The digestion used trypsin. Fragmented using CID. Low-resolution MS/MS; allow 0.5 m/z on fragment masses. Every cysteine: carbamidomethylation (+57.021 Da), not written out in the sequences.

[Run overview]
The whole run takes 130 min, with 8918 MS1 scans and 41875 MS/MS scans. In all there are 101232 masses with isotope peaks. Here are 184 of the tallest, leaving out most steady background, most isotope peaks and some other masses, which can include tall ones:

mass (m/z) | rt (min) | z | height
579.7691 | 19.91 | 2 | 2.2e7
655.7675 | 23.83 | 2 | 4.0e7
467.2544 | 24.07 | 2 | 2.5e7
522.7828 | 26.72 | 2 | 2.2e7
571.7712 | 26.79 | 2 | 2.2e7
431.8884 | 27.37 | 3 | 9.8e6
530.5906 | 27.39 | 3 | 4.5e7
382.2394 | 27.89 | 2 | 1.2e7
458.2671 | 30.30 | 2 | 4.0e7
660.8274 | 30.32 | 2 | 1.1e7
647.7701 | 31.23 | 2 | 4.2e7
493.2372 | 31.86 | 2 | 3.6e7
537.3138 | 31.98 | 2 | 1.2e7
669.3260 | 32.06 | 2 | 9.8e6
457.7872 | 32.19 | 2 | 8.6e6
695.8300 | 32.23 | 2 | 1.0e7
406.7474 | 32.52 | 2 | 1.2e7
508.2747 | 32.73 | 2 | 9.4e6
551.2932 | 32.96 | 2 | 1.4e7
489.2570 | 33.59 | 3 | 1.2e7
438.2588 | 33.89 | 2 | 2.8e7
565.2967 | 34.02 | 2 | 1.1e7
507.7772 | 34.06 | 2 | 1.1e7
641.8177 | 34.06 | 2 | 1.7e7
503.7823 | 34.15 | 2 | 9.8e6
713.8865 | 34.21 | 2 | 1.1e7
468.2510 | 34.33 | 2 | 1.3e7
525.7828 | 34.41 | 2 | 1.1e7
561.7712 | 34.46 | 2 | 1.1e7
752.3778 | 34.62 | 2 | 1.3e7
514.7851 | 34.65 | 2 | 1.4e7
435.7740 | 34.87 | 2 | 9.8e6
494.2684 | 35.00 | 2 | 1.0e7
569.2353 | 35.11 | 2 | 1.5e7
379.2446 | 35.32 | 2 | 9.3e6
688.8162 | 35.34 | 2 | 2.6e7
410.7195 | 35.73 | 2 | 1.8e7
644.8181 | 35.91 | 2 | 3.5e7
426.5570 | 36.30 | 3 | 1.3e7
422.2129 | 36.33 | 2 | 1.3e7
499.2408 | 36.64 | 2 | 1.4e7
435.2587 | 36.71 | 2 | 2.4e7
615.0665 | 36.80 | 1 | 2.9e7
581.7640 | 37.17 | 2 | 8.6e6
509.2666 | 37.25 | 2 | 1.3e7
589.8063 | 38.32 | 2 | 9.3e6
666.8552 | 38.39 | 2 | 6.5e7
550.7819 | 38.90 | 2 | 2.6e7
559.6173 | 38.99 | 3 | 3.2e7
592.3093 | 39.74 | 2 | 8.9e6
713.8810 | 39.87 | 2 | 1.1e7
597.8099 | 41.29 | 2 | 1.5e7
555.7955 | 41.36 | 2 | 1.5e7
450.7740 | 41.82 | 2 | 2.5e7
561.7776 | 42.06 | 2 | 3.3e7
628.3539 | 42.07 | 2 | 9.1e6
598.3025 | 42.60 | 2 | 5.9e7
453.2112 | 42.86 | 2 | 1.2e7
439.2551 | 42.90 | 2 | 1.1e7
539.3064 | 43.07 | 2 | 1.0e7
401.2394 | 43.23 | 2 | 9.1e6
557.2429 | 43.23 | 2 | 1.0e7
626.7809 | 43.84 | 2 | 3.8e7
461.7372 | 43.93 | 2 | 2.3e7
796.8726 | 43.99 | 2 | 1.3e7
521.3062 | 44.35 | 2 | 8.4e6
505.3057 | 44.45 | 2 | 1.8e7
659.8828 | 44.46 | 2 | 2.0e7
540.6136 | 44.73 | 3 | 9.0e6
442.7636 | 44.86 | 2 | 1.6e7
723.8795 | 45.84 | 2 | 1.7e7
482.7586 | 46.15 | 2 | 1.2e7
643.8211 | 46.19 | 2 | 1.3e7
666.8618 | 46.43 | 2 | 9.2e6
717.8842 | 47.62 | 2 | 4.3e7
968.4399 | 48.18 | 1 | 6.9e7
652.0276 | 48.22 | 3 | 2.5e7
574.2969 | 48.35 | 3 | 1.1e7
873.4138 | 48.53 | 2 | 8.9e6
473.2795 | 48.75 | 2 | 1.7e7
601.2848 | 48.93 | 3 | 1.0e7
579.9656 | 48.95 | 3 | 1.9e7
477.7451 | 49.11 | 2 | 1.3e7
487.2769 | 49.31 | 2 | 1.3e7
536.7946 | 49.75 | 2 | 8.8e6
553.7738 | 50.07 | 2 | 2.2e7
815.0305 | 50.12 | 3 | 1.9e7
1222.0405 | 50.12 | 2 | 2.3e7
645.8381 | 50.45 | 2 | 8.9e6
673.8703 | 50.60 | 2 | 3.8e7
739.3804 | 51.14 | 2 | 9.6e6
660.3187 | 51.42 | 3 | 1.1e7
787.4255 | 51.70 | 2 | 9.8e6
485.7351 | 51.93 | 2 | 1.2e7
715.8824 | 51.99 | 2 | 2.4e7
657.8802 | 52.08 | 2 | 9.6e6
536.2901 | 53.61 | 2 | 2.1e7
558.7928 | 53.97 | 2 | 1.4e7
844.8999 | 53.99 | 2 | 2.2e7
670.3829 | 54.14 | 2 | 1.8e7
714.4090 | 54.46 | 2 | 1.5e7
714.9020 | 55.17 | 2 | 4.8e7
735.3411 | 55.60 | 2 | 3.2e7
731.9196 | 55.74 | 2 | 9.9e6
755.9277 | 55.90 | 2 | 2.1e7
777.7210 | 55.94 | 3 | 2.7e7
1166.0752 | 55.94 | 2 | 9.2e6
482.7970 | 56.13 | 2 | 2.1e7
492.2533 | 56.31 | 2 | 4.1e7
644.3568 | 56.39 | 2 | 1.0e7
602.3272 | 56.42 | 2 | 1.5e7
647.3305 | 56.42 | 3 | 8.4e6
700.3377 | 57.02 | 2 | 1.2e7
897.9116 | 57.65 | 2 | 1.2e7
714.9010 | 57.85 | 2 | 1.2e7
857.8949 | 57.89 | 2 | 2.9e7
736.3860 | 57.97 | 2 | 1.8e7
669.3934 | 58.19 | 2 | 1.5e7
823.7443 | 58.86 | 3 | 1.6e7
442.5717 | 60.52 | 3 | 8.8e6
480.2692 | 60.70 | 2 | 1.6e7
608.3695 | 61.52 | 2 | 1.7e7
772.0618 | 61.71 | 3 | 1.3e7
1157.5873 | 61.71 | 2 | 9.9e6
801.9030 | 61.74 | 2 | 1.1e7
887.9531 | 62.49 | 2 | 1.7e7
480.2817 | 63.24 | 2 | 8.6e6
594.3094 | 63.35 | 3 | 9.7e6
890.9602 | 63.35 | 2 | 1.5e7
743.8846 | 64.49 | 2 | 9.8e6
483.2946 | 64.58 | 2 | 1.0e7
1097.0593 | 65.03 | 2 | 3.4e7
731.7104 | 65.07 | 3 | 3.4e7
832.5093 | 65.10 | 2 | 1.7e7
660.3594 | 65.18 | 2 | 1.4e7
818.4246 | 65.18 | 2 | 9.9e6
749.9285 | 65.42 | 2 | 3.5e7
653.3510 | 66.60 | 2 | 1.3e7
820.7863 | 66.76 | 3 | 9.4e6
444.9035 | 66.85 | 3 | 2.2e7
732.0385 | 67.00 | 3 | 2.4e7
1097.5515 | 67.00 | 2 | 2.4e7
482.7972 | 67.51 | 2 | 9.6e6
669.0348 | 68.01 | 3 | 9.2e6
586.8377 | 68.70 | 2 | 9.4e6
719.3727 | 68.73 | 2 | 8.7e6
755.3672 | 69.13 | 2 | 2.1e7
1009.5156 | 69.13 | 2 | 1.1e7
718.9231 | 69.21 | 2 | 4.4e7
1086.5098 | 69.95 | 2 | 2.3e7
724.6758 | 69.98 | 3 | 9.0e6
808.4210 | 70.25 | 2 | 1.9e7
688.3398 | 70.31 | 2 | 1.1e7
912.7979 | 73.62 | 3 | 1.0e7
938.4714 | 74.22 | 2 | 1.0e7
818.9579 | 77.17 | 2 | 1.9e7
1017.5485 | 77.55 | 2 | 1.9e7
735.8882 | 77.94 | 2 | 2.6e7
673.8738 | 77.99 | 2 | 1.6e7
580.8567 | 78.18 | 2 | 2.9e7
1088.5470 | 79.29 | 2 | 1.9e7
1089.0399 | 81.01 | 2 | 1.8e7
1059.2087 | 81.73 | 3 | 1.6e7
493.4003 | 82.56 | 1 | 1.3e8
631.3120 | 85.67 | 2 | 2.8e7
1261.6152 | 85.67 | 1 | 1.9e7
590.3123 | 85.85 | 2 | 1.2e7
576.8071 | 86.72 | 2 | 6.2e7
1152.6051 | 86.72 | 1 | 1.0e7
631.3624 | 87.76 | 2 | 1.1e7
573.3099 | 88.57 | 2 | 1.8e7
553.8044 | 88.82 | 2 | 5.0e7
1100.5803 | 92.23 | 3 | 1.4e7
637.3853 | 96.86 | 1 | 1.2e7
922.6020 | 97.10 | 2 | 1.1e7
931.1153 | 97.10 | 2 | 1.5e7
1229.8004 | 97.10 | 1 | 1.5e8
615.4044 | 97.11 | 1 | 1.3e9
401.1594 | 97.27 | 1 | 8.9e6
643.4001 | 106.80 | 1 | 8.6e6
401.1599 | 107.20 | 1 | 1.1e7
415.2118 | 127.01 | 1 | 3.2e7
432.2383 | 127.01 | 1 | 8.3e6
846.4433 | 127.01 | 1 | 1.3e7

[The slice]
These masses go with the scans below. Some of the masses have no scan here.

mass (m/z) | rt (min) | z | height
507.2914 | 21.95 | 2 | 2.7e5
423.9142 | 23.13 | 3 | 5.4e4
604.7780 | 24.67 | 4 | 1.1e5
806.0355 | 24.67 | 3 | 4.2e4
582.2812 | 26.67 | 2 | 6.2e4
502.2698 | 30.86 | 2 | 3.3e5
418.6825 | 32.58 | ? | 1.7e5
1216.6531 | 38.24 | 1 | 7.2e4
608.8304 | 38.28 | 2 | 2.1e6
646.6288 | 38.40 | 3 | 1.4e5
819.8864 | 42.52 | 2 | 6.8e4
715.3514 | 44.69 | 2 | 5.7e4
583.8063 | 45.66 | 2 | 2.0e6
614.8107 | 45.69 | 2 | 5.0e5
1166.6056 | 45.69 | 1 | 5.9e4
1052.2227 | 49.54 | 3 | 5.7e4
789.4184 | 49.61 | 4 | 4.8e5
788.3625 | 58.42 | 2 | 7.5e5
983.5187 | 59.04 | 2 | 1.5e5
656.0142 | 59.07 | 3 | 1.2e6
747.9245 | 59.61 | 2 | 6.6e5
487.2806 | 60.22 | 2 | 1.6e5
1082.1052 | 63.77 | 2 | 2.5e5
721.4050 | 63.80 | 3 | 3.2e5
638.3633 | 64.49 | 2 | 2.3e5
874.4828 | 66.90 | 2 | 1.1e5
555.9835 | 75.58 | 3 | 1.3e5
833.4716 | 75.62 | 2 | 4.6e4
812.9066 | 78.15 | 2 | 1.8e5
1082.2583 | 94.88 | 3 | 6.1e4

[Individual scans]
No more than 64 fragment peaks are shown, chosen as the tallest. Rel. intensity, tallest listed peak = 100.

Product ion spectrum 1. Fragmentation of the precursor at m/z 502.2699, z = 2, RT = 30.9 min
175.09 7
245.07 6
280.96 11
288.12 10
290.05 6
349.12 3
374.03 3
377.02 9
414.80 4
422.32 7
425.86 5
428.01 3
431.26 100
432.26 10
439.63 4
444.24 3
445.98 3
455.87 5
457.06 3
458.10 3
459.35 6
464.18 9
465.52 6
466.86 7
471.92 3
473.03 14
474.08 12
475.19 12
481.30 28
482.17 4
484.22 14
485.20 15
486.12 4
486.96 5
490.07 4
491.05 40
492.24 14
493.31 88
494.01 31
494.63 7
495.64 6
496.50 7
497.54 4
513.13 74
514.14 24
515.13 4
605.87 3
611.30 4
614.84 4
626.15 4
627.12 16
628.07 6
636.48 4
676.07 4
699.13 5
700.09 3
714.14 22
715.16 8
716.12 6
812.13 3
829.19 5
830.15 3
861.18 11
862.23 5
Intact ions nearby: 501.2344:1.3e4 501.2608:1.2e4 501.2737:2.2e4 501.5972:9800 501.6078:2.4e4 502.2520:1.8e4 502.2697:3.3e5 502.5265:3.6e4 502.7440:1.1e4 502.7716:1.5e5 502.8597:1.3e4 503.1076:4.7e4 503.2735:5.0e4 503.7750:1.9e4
Assignment: AAFSNPQLR (99%)
Fragment matches: y1 (175.09) | y2 (288.12) | y4 (513.13) | y5 (627.12) | y6 (714.14) | y7 (861.18) | y7^2 (431.26) | b3 (290.05) | b4 (377.02) | b5 (491.05) | b8 (829.19) | b5-18 (473.03) | b7-17 (699.13) | precursor-18^2 (493.31) | precursor-17^2 (494.01) | b5+i (492.24) | y4+i (514.14) | y5+i (628.07) | y6+i (715.16) | b8+i (830.15) | y7+i (862.23)

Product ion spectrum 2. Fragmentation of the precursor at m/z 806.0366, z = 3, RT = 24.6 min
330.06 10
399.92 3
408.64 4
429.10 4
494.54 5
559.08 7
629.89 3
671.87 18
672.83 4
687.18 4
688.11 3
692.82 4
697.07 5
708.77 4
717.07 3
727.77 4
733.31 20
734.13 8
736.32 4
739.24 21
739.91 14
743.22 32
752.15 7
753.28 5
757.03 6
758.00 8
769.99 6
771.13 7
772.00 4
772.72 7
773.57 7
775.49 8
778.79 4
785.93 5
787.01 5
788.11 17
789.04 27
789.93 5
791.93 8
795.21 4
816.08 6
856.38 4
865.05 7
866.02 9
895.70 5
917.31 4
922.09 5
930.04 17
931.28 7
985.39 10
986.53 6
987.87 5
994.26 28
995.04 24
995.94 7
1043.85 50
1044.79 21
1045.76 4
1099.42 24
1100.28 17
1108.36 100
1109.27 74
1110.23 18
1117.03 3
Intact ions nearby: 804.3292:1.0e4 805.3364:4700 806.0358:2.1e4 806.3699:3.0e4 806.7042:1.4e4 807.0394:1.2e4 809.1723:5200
Assignment: TVEVEEEEEPKEGDEKPEGEK (99%)
Fragment matches: y12^2 (671.87) | y13^2 (736.32) | y16^2 (930.04) | y17^2 (994.26) | y18^2 (1043.85) | y19^2 (1108.36) | b3 (330.06) | b4 (429.10) | b13^2 (743.22) | y17-18^2 (985.39) | b14-18^2 or y14-18^2 (791.93) | y19-18^2 or y10-18 (1099.42)

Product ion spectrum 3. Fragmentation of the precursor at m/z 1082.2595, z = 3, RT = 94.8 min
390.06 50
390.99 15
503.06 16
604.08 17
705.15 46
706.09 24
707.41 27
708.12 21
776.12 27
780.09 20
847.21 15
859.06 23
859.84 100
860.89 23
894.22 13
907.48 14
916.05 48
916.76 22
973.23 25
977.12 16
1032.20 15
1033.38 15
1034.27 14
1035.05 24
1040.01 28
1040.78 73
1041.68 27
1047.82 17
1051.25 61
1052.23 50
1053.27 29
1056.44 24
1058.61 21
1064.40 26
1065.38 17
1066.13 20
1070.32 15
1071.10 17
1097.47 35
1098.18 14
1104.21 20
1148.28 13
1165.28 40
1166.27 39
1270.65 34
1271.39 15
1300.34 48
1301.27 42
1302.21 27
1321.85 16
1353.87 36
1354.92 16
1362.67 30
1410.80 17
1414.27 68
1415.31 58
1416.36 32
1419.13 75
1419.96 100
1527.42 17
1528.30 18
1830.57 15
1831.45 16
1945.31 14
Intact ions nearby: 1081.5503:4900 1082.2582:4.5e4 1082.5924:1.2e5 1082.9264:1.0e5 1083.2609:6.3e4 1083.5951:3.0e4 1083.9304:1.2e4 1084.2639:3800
Assignment: ISLSPAQQLLNPVEQVLNPVQEAATTISQR (90%)
Fragment matches: y3 (390.06) | y4 (503.06) | y5 (604.08) | y6 (705.15) | y7 (776.12) | y8 (847.21) | y10 (1104.21) | y12 (1300.34) | y13 (1414.27) | y14 (1527.42) | y19^2 (1040.78) | y20^2 (1097.47) | b10 (1051.25) | b11 (1165.28) | b16^2 (859.84) | b17 (1830.57) | b17^2 (916.05) | b18^2 (973.23) | b20^2 (1071.10) | b24^2 (1270.65) | b10-18 (1033.38) | b11-17 (1148.28) | b26-18^2 (1362.67) | b27-18^2 (1419.13) | y3+i (390.99) | y6+i (706.09) | b10+i (1052.23) | y12+i (1301.27) | y13+i (1415.31) | y14+i (1528.30) | b17+i (1831.45)

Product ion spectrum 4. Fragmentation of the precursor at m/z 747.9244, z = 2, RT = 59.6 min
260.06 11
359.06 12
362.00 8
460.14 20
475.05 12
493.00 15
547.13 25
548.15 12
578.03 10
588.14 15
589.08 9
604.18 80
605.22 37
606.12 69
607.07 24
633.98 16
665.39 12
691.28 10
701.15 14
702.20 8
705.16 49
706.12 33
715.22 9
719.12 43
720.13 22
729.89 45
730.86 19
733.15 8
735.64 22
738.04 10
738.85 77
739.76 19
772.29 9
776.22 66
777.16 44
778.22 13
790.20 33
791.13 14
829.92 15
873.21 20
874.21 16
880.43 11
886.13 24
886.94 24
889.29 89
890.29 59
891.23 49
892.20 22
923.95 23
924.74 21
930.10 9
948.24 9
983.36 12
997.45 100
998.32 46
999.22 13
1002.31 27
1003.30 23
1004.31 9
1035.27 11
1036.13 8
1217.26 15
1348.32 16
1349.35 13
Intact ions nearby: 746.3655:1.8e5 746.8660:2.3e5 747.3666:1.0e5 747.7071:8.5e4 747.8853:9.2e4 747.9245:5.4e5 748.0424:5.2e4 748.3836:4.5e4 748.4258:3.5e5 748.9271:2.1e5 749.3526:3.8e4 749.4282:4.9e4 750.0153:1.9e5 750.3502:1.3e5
Assignment: DLFTKSTLETVLK (70%)
Fragment matches: y2 (260.06) | y4 (460.14) | y11^2 (633.98) | b5-17 (588.14) | y3 or b3-17 (359.06) | precursor-18^2 (738.85)

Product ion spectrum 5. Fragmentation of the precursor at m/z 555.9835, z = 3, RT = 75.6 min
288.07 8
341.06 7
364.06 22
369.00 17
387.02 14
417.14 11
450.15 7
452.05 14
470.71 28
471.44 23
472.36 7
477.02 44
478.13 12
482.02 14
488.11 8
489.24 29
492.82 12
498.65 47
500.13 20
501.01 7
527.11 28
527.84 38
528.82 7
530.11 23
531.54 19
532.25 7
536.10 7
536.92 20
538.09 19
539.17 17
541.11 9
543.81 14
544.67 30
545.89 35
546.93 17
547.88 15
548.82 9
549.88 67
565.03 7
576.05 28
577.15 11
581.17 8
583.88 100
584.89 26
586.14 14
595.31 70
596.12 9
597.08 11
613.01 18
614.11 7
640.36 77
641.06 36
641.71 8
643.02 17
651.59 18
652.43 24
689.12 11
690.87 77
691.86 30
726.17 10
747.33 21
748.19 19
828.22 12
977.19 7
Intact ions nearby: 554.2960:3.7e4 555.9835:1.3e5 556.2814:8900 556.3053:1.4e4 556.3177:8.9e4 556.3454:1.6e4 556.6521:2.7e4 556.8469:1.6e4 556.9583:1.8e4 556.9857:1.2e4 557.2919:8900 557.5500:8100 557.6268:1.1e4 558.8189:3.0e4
Assignment: GDLTILLNHIVLGCK (99%)
Fragment matches: y3 (364.06) | y4 (477.02) | y5 (576.05) | y6 (689.12) | y8^2 (470.71) | y9^2 (527.11) | y10^2 (583.88) | y11^2 (640.36) | y12^2 (690.87) | y13^2 (747.33) | y13^3 (498.65) | b4 (387.02) | b5 (500.13) | b6 (613.01) | b7 (726.17) | b9 (977.19) | b9^2 (489.24) | b10^2 (545.89) | b11^2 (595.31) | b12^2 (651.59) | b4-18 (369.00) | b5-18 (482.02) | precursor-18^3 (549.88) | y4+i (478.13) | b5+i (501.01) | y5+i (577.15) | b6+i (614.11)

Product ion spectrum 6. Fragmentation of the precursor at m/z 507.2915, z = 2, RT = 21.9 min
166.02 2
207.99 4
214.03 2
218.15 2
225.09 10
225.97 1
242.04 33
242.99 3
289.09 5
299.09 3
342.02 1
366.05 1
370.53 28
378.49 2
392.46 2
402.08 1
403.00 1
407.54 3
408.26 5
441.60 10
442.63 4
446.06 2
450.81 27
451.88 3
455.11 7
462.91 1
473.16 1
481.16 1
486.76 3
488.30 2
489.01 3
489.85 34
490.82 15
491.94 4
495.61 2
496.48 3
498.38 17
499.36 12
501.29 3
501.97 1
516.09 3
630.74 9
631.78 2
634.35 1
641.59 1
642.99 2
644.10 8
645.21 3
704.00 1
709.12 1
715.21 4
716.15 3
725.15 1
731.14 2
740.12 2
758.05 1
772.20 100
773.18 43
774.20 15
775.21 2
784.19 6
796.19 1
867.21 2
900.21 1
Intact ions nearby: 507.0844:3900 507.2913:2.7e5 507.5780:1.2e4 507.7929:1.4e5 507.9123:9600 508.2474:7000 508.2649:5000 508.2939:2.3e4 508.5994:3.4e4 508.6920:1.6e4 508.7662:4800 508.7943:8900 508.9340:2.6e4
Assignment: IQGAQNIAAK (99%)
Fragment matches: y2 (218.15) | y3 (289.09) | y5 (516.09) | y6 (644.10) | y7 (715.21) | y8 (772.20) | y9^2 (450.81) | b2 (242.04) | b3 (299.09) | b2-17 (225.09) | precursor-18^2 (498.38) | y6+i (645.21) | y8+i (773.18)

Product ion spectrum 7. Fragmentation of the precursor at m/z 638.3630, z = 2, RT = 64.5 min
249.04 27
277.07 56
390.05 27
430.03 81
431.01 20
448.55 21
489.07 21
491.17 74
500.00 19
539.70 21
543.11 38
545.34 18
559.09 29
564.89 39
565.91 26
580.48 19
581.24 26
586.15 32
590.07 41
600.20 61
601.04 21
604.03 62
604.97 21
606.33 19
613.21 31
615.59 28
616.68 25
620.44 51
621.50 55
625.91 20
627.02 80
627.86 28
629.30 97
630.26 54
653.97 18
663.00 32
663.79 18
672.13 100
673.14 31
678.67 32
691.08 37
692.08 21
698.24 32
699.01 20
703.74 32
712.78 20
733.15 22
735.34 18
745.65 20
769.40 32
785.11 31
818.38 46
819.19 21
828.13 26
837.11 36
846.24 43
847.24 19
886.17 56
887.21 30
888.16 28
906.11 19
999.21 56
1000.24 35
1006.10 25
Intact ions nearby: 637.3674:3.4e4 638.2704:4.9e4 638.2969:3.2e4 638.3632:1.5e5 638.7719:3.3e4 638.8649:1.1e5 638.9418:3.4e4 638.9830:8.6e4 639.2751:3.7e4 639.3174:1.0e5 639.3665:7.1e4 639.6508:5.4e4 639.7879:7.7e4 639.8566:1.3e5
Assignment: IYLTIELPDAK (50%); else IYITIELPDAK (50%)
The sequence fits with Ile and with Leu.
Fragment matches for the leading candidate: y4 (430.03) | y5 (543.11) | y6 (672.13) | y7 (785.11) | y8 (886.17) | y9 (999.21) | y9^2 (500.00) | b2 (277.07) | b3 (390.05) | b4 (491.17) | b5 (604.03) | b6 (733.15) | b7 (846.24) | a2 (249.04) | precursor-18^2 (629.30) | y4+i (431.01) | b5+i (604.97) | y6+i (673.14) | b7+i (847.24) | y8+i (887.21) | y9+i (1000.24)

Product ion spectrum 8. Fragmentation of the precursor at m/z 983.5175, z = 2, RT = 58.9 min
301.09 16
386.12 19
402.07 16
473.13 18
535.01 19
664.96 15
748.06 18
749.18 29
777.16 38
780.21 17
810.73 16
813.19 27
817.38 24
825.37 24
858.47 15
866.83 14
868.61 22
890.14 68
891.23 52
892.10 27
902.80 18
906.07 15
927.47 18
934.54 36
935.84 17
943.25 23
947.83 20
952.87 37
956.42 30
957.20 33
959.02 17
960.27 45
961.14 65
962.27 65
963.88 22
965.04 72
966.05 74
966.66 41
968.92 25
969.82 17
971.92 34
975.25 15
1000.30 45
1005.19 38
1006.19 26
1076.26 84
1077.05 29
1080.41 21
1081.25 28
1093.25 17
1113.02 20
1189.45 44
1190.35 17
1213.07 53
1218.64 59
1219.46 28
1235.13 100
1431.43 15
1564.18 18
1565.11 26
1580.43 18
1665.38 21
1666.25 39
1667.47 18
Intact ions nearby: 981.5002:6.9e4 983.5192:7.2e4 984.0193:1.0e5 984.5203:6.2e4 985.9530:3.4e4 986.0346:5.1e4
Assignment: GKYADELIANAAYIATPGK (99%)
Fragment matches: y3 (301.09) | y5 (473.13) | y7 (749.18) | y10 (1005.19) | y11 (1076.26) | y12 (1189.45) | y14 (1431.43) | b5 (535.01) | b7 (777.16) | b8 (890.14) | b9 (961.14) | b16 (1665.38) | b9-18 (943.25) | y4 or b4-18 (402.07) | y10+i (1006.19) | y12+i (1190.35)

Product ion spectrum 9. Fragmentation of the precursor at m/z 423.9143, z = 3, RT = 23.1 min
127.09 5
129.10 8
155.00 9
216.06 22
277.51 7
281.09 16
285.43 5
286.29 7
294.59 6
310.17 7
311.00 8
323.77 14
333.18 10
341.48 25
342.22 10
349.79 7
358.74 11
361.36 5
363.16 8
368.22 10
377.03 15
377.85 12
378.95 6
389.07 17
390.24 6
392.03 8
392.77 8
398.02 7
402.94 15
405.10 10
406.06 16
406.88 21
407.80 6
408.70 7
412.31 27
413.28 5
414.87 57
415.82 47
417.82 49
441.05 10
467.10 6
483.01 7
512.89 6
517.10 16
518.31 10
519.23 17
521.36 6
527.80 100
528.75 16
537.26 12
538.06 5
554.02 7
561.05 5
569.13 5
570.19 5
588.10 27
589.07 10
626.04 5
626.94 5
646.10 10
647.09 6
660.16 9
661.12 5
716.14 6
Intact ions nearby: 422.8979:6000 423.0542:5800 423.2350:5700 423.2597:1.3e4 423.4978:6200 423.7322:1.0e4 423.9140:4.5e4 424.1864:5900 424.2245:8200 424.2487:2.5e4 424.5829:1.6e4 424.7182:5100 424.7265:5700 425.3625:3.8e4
Assignment: SKPQIQAQTLR (99%)
Fragment matches: y3 (389.07) | y4 (517.10) | y5 (588.10) | y5^2 (294.59) | y6^2 (358.74) | y7^2 (414.87) | y9^2 (527.80) | b2 (216.06) | b5^2 (277.51) | b6^2 (341.48) | b7^2 (377.03) | y5-18 (570.19) | b7-18^2 (368.22) | b4 or b8^2 (441.05) | precursor-18^3 (417.82) | y3+i (390.24) | y5+i (589.07)

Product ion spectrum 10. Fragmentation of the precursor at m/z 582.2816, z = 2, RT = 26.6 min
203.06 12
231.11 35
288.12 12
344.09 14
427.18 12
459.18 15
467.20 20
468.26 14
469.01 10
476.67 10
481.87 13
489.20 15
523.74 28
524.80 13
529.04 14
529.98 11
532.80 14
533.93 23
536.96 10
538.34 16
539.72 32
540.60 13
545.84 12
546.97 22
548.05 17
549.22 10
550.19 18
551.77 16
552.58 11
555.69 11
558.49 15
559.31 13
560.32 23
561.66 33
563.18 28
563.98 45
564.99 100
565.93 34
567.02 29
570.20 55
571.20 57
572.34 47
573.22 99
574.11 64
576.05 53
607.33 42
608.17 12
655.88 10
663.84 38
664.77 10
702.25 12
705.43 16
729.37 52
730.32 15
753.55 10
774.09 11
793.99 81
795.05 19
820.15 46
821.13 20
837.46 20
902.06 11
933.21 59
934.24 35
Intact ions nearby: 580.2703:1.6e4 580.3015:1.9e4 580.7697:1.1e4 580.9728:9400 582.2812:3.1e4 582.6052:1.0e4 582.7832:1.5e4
Assignment: TELDESSNIR (90%)
Fragment matches: y2 (288.12) | y4 (489.20) | y5 (576.05) | y7 (820.15) | y8 (933.21) | y8^2 (467.20) | b2 (231.11) | b3 (344.09) | b4 (459.18) | precursor-18^2 (573.22) | y7+i (821.13) | y8+i (934.24)

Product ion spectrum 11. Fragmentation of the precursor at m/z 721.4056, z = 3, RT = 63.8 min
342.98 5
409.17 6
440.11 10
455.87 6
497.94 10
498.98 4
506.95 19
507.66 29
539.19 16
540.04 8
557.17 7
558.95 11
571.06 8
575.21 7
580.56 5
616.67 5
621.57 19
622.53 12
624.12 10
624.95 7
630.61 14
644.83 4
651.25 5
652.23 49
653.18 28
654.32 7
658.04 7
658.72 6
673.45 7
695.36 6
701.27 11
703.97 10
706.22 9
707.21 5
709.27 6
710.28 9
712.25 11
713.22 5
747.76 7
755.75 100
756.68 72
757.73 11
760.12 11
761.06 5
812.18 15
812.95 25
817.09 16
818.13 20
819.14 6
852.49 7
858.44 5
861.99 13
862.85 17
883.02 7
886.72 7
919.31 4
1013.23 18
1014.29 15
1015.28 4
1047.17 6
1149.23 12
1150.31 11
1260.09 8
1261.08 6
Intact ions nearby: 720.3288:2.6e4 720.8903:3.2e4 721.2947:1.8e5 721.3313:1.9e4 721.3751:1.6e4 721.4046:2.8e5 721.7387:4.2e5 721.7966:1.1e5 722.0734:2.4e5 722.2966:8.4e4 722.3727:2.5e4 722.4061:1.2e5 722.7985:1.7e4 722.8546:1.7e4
Assignment: unknown

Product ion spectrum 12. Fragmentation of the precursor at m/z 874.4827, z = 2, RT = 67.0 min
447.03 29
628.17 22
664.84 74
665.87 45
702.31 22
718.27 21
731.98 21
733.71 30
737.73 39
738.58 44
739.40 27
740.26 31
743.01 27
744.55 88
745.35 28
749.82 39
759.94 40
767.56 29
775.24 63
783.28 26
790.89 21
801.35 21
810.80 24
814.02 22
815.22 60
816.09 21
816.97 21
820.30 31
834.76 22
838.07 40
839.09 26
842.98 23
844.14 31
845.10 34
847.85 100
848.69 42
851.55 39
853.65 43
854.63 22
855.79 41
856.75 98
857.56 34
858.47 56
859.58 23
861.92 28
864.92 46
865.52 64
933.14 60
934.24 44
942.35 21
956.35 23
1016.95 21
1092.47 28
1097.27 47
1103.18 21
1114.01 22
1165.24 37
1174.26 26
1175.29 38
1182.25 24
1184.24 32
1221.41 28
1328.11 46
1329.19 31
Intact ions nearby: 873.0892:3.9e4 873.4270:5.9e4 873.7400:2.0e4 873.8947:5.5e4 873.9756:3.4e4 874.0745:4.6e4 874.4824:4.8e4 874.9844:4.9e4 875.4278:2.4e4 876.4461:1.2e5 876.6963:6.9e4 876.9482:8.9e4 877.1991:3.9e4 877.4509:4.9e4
Assignment: VDIFVAGIGTGGTISGVGK (90%)
Fragment matches: y5 (447.03) | y8 (718.27) | y9 (775.24) | y11 (933.14) | y13 (1103.18) | y14 (1174.26) | y17^2 (767.56) | b7 (702.31) | b8 (815.22) | precursor-18^2 (865.52) | b8+i (816.09) | y11+i (934.24)

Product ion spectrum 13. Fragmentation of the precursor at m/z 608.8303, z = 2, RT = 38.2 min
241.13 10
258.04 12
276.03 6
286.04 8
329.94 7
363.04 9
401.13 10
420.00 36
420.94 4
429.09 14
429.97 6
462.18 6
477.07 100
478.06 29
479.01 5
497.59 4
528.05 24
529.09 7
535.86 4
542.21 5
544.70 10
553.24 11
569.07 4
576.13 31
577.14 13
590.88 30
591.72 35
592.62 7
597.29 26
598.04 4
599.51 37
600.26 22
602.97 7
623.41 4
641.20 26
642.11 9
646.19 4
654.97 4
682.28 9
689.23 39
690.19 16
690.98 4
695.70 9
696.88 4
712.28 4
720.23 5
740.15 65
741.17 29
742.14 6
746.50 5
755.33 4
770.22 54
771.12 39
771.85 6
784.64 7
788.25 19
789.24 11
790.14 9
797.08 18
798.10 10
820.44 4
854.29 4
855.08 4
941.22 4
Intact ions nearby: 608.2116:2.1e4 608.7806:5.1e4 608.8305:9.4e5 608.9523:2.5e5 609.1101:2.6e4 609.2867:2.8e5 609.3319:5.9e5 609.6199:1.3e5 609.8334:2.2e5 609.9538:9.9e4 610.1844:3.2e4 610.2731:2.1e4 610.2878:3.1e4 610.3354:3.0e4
Assignment: VDDVVLVGGSTR (99%)
Fragment matches: y2 (276.03) | y3 (363.04) | y4 (420.00) | y5 (477.07) | y6 (576.13) | y7 (689.23) | y8 (788.25) | b3 (329.94) | b4 (429.09) | b5 (528.05) | b6 (641.20) | b7 (740.15) | b9 (854.29) | b10 (941.22) | y2-18 (258.04) | a7 (712.28) | precursor-18^2 (599.51) | y4+i (420.94) | y5+i (478.06) | b5+i (529.09) | y6+i (577.14) | b6+i (642.11) | y7+i (690.19) | b7+i (741.17) | y8+i (789.24)

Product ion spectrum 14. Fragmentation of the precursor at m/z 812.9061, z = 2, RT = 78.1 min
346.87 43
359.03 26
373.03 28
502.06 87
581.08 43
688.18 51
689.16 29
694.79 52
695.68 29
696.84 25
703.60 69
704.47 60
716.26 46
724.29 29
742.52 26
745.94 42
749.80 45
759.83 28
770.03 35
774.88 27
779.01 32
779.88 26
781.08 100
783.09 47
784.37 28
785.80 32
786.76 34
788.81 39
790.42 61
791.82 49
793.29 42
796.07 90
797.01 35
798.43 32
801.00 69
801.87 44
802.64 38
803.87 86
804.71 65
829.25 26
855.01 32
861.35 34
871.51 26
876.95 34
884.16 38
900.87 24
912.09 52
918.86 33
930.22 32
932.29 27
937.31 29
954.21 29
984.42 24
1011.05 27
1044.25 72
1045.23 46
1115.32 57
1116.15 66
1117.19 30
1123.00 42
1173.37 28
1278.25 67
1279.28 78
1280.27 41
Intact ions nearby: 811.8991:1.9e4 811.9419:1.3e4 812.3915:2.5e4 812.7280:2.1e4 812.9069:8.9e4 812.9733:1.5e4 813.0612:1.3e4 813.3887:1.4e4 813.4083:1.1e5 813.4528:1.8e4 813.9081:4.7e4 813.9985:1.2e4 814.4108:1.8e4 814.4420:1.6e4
Assignment: M(ox)AQYANELWELLK (99%)
Fragment matches: y3 (373.03) | y4 (502.06) | y5 (688.18) | y6 (801.00) | y7 (930.22) | y8 (1044.25) | y9 (1115.32) | y10 (1278.25) | y11^2 (703.60) | b3 (346.87) | b5 (581.08) | b8 (937.31) | precursor-18^2 (803.87) | y5+i (689.16) | y6+i (801.87) | y8+i (1045.23)

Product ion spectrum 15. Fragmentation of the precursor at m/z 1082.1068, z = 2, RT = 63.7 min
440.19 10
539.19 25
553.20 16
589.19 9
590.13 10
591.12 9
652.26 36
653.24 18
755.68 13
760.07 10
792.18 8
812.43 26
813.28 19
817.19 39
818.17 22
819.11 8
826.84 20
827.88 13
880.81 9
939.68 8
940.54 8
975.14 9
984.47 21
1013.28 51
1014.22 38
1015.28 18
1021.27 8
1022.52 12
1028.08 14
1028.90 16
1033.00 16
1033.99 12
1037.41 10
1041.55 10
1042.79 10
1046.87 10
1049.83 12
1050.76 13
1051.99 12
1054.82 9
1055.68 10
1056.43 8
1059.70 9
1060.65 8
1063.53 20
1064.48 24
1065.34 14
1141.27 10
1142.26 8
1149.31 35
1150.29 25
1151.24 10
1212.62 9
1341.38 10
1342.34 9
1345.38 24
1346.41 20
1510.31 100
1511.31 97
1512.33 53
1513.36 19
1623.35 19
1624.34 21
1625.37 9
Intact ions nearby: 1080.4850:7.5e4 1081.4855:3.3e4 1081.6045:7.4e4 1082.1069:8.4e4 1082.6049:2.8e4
Assignment: no confident match

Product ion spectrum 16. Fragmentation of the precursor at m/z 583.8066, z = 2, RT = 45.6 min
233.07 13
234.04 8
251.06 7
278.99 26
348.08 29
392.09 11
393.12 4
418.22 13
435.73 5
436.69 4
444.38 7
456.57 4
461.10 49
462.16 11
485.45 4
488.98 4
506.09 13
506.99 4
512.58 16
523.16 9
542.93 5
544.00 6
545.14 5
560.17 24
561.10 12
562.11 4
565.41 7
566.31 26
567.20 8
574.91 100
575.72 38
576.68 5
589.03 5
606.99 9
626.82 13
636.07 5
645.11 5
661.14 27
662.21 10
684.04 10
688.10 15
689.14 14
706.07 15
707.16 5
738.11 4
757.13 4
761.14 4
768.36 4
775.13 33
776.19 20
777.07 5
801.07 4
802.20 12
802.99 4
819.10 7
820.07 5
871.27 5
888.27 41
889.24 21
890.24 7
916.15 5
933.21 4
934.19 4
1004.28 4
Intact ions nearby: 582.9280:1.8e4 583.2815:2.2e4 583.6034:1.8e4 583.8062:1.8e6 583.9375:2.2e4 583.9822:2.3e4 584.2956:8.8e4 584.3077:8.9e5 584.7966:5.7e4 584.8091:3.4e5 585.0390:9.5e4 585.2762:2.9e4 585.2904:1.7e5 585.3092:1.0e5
Assignment: YDLNTVINSK (99%)
Fragment matches: y3 (348.08) | y4 (461.10) | y5 (560.17) | y6 (661.14) | y7 (775.13) | y8 (888.27) | b2 (278.99) | b3 (392.09) | b4 (506.09) | b5 (606.99) | b6 (706.07) | b8 (933.21) | y8-17 (871.27) | b4-17 (488.98) | b5-18 (589.03) | b6-18 (688.10) | b7-17 (802.20) | b8-17 (916.15) | a2 (251.06) | precursor-18^2 (574.91) | b3+i (393.12) | y4+i (462.16) | b4+i (506.99) | y5+i (561.10) | y6+i (662.21) | b6+i (707.16) | y7+i (776.19) | y8+i (889.24)

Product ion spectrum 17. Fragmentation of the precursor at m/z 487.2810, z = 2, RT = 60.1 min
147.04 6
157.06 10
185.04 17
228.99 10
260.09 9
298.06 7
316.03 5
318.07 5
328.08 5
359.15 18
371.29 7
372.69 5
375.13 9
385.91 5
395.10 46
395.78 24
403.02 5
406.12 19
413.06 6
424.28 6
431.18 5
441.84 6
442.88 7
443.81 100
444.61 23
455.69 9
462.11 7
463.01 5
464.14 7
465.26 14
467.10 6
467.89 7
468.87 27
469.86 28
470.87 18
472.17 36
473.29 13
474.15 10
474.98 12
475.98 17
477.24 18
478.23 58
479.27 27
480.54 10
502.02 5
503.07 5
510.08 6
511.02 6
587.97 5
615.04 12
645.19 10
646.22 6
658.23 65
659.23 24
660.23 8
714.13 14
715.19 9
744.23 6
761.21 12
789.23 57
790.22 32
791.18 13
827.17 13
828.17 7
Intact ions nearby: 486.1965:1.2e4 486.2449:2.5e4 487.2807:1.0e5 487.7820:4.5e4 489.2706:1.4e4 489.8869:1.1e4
Assignment: SPMWLVIK (99%)
Fragment matches: y1 (147.04) | y2 (260.09) | y3 (359.15) | y4 (472.17) | y5 (658.23) | y6 (789.23) | y6^2 (395.10) | y7^2 (443.81) | b2 (185.04) | b3 (316.03) | b4 (502.02) | b5 (615.04) | b6 (714.13) | b7 (827.17) | b3-18 (298.06) | a2 (157.06) | precursor-18^2 (478.23) | y4+i (473.29) | y5+i (659.23) | b6+i (715.19) | y6+i (790.22) | b7+i (828.17)

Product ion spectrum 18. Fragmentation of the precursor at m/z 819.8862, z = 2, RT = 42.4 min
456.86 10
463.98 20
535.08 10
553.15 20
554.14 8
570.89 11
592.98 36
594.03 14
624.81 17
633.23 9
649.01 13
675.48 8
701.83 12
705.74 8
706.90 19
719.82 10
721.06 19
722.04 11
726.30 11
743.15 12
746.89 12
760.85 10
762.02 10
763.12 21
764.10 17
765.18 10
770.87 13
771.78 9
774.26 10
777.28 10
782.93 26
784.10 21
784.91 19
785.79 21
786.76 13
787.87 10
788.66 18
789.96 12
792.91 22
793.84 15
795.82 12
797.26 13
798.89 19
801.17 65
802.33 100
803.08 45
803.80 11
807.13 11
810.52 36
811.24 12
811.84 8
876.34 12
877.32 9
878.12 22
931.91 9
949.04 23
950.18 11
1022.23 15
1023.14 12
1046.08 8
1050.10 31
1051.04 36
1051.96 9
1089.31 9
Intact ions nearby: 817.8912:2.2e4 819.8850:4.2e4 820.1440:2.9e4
Assignment: SLTTSVTADGIEECR (98%)
Fragment matches: y3 (463.98) | y4 (592.98) | y6 (763.12) | y7 (878.12) | y9 (1050.10) | b8-18 (743.15) | precursor-18^2 (810.52) | y4+i (594.03)

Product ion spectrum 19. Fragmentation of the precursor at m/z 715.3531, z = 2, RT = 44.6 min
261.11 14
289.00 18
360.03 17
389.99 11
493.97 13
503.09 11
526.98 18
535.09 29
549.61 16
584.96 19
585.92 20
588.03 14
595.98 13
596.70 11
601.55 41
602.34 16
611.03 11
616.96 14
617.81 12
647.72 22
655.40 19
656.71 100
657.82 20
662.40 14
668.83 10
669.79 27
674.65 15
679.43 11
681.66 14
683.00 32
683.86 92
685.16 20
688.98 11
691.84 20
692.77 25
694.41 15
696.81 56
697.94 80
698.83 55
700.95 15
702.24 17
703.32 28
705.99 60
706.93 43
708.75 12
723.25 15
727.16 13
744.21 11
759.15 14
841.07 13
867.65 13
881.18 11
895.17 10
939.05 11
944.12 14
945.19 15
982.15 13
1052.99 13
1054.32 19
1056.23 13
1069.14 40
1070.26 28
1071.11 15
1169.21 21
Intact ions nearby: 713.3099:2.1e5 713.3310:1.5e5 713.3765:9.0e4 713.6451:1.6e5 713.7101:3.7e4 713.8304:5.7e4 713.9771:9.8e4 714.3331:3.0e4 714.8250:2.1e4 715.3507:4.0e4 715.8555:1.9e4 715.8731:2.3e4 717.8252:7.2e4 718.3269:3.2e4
Assignment: LFLESHPASAGSDV (99%)
Fragment matches: y6 (535.09) | y8 (703.32) | y11 (1056.23) | b2 (261.11) | b4 (503.09) | b6 (727.16) | b8 (895.17) | b13^2 (656.71) | y8-18 (685.16) | precursor-18^2 (705.99)

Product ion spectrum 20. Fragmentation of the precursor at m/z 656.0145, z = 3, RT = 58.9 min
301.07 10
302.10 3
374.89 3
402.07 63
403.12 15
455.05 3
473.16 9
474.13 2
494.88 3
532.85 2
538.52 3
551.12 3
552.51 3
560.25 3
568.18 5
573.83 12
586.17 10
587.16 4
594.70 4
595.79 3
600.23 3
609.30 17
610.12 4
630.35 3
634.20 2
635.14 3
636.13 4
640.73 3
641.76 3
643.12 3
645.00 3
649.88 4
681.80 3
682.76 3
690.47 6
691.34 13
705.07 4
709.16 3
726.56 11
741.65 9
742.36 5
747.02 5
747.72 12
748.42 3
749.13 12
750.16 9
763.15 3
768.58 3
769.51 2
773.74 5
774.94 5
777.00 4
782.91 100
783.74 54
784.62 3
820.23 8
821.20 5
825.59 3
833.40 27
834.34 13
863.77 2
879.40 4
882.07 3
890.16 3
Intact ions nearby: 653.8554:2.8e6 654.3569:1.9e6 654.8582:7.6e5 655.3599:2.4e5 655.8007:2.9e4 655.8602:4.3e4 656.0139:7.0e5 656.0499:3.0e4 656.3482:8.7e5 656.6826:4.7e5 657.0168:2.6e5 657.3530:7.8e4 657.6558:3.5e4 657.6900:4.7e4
Same neutral mass as scan 8, in a different charge state and at about the same time. Shared peaks include scan 8's y3, y5 and y7.
Assignment: GKYADELIANAAYIATPGK (99%)
Fragment matches: y3 (301.07) | y4 (402.07) | y5 (473.16) | y6 (586.17) | y7 (749.13) | y8 (820.23) | b11^2 (573.83) | b12^2 (609.30) | b13^2 (691.34) | b14^2 (747.72) | b15^2 (782.91) | b16^2 (833.40) | y6-18 (568.18) | y4+i (403.12) | y5+i (474.13) | y6+i (587.16) | y8+i (821.20)

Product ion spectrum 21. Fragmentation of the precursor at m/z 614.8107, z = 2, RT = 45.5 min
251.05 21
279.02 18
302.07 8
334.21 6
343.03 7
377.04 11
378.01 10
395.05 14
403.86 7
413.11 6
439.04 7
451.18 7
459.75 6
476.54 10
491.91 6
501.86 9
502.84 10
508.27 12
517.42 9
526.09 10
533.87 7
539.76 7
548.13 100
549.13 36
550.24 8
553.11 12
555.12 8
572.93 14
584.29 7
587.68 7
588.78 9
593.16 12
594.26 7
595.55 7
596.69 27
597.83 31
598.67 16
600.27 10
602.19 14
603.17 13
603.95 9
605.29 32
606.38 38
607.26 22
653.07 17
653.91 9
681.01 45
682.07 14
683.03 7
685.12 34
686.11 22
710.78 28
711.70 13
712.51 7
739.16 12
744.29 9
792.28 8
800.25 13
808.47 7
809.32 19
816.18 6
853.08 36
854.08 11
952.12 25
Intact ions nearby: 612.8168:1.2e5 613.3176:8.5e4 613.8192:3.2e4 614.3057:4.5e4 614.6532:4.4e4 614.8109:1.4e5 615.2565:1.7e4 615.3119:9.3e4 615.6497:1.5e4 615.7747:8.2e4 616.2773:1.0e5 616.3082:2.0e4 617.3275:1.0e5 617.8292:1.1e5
Assignment: (pyro)-QLSTMHPIYR (90%)
Fragment matches: y3 (451.18) | y4 (548.13) | y5 (685.12) | y5^2 (343.03) | y6 (816.18) | y8^2 (502.84) | b4 (413.11) | b6 (681.01) | b4-18 (395.05) | b5-18 (526.09) | y4+i (549.13) | b6+i (682.07)

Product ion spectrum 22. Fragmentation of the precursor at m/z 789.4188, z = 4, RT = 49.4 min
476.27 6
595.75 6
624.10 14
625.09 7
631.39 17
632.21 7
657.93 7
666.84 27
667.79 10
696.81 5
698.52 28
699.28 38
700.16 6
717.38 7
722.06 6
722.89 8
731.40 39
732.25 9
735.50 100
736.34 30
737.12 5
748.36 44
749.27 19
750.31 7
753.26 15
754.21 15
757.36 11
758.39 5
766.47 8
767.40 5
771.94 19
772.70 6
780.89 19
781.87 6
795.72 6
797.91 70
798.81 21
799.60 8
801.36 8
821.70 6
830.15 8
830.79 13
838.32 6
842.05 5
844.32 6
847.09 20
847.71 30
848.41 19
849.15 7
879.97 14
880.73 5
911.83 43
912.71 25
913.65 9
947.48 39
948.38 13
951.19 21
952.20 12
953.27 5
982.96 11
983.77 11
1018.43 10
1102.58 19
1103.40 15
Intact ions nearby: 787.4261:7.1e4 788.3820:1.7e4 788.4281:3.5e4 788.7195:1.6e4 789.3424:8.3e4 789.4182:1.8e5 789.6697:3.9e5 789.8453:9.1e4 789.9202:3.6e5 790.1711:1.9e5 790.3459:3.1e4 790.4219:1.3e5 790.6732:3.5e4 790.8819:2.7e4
Assignment: KPEVAVEPTPAAAAEVVVPEAEKPAETPAEK (90%)
Fragment matches: y14^2 (748.36) | y15^2 (797.91) | y16^2 (847.71) | y17^2 (911.83) | y18^2 (947.48) | y19^2 (982.96) | y20^2 (1018.43) | b7 (753.26) | b9^2 (476.27) | b13^2 (631.39) | b14^2 (666.84) | b15^2 (731.40) | b16^2 (780.89) | b17^2 (830.79) | b18^2 (879.97) | y22^3 or b7-18 (735.50) | b16-18^2 or b23^3 (771.94) | y22^2 or b11-17 (1102.58)

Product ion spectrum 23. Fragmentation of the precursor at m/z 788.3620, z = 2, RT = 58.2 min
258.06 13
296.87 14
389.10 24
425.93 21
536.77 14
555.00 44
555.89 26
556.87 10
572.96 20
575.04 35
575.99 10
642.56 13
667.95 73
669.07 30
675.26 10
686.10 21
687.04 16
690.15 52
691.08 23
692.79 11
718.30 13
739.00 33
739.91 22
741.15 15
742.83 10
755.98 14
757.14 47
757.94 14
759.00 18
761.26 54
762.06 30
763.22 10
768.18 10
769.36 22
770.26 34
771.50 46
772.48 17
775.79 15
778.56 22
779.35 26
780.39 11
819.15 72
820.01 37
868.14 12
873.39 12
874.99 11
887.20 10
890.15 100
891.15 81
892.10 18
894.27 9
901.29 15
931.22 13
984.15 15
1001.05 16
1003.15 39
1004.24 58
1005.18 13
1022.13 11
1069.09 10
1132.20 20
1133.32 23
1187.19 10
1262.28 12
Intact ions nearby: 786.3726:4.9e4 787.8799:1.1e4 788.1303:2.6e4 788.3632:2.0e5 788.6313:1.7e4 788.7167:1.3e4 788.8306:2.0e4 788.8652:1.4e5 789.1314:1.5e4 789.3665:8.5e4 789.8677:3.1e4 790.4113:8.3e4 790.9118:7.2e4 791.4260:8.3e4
Assignment: EGQEELAEDWLEK (70%); else EGQEEIAEDWLEK (30%)
The sequence fits with Ile and with Leu.
Fragment matches for the leading candidate: y3 (389.10) | y4 (575.04) | y5 (690.15) | y6 (819.15) | y7 (890.15) | y8 (1003.15) | y9 (1132.20) | b5 (572.96) | b6 (686.10) | b7 (757.14) | b9 (1001.05) | b10 (1187.19) | b3-18 (296.87) | b4-18 (425.93) | b5-18 (555.00) | b8-18 (868.14) | b9-17 (984.15) | precursor-18^2 (779.35) | y4+i (575.99) | y5+i (691.08) | y6+i (820.01)

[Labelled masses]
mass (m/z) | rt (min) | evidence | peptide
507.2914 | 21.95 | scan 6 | IQGAQNIAAK
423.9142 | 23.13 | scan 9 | SKPQIQAQTLR
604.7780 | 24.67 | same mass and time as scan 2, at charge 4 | TVEVEEEEEPKEGDEKPEGEK
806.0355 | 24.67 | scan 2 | TVEVEEEEEPKEGDEKPEGEK
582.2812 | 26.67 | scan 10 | TELDESSNIR
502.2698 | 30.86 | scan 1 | AAFSNPQLR
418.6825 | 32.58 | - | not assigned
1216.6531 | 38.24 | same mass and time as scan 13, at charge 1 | VDDVVLVGGSTR
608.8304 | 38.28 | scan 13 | VDDVVLVGGSTR
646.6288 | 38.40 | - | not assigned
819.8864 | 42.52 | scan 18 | SLTTSVTADGIEECR
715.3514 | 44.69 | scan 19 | LFLESHPASAGSDV
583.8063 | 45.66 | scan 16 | YDLNTVINSK
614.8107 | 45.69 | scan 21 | (pyro)-QLSTMHPIYR
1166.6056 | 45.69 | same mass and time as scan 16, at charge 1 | YDLNTVINSK
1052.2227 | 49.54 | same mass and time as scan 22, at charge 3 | KPEVAVEPTPAAAAEVVVPEAEKPAETPAEK
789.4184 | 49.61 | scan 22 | KPEVAVEPTPAAAAEVVVPEAEKPAETPAEK
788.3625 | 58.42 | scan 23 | EGQEELAEDWLEK (I or L uncertain)
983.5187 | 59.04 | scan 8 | GKYADELIANAAYIATPGK
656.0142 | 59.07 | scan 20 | GKYADELIANAAYIATPGK
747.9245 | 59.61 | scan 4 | DLFTKSTLETVLK (uncertain)
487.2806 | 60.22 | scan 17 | SPMWLVIK
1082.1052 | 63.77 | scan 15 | not assigned
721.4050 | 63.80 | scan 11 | not assigned
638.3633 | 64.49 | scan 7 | IYLTIELPDAK (I or L uncertain)
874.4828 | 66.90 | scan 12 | VDIFVAGIGTGGTISGVGK
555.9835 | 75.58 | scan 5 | GDLTILLNHIVLGCK
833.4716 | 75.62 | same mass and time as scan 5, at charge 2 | GDLTILLNHIVLGCK
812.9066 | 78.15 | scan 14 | M(ox)AQYANELWELLK
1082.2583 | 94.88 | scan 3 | ISLSPAQQLLNPVEQVLNPVQEAATTISQR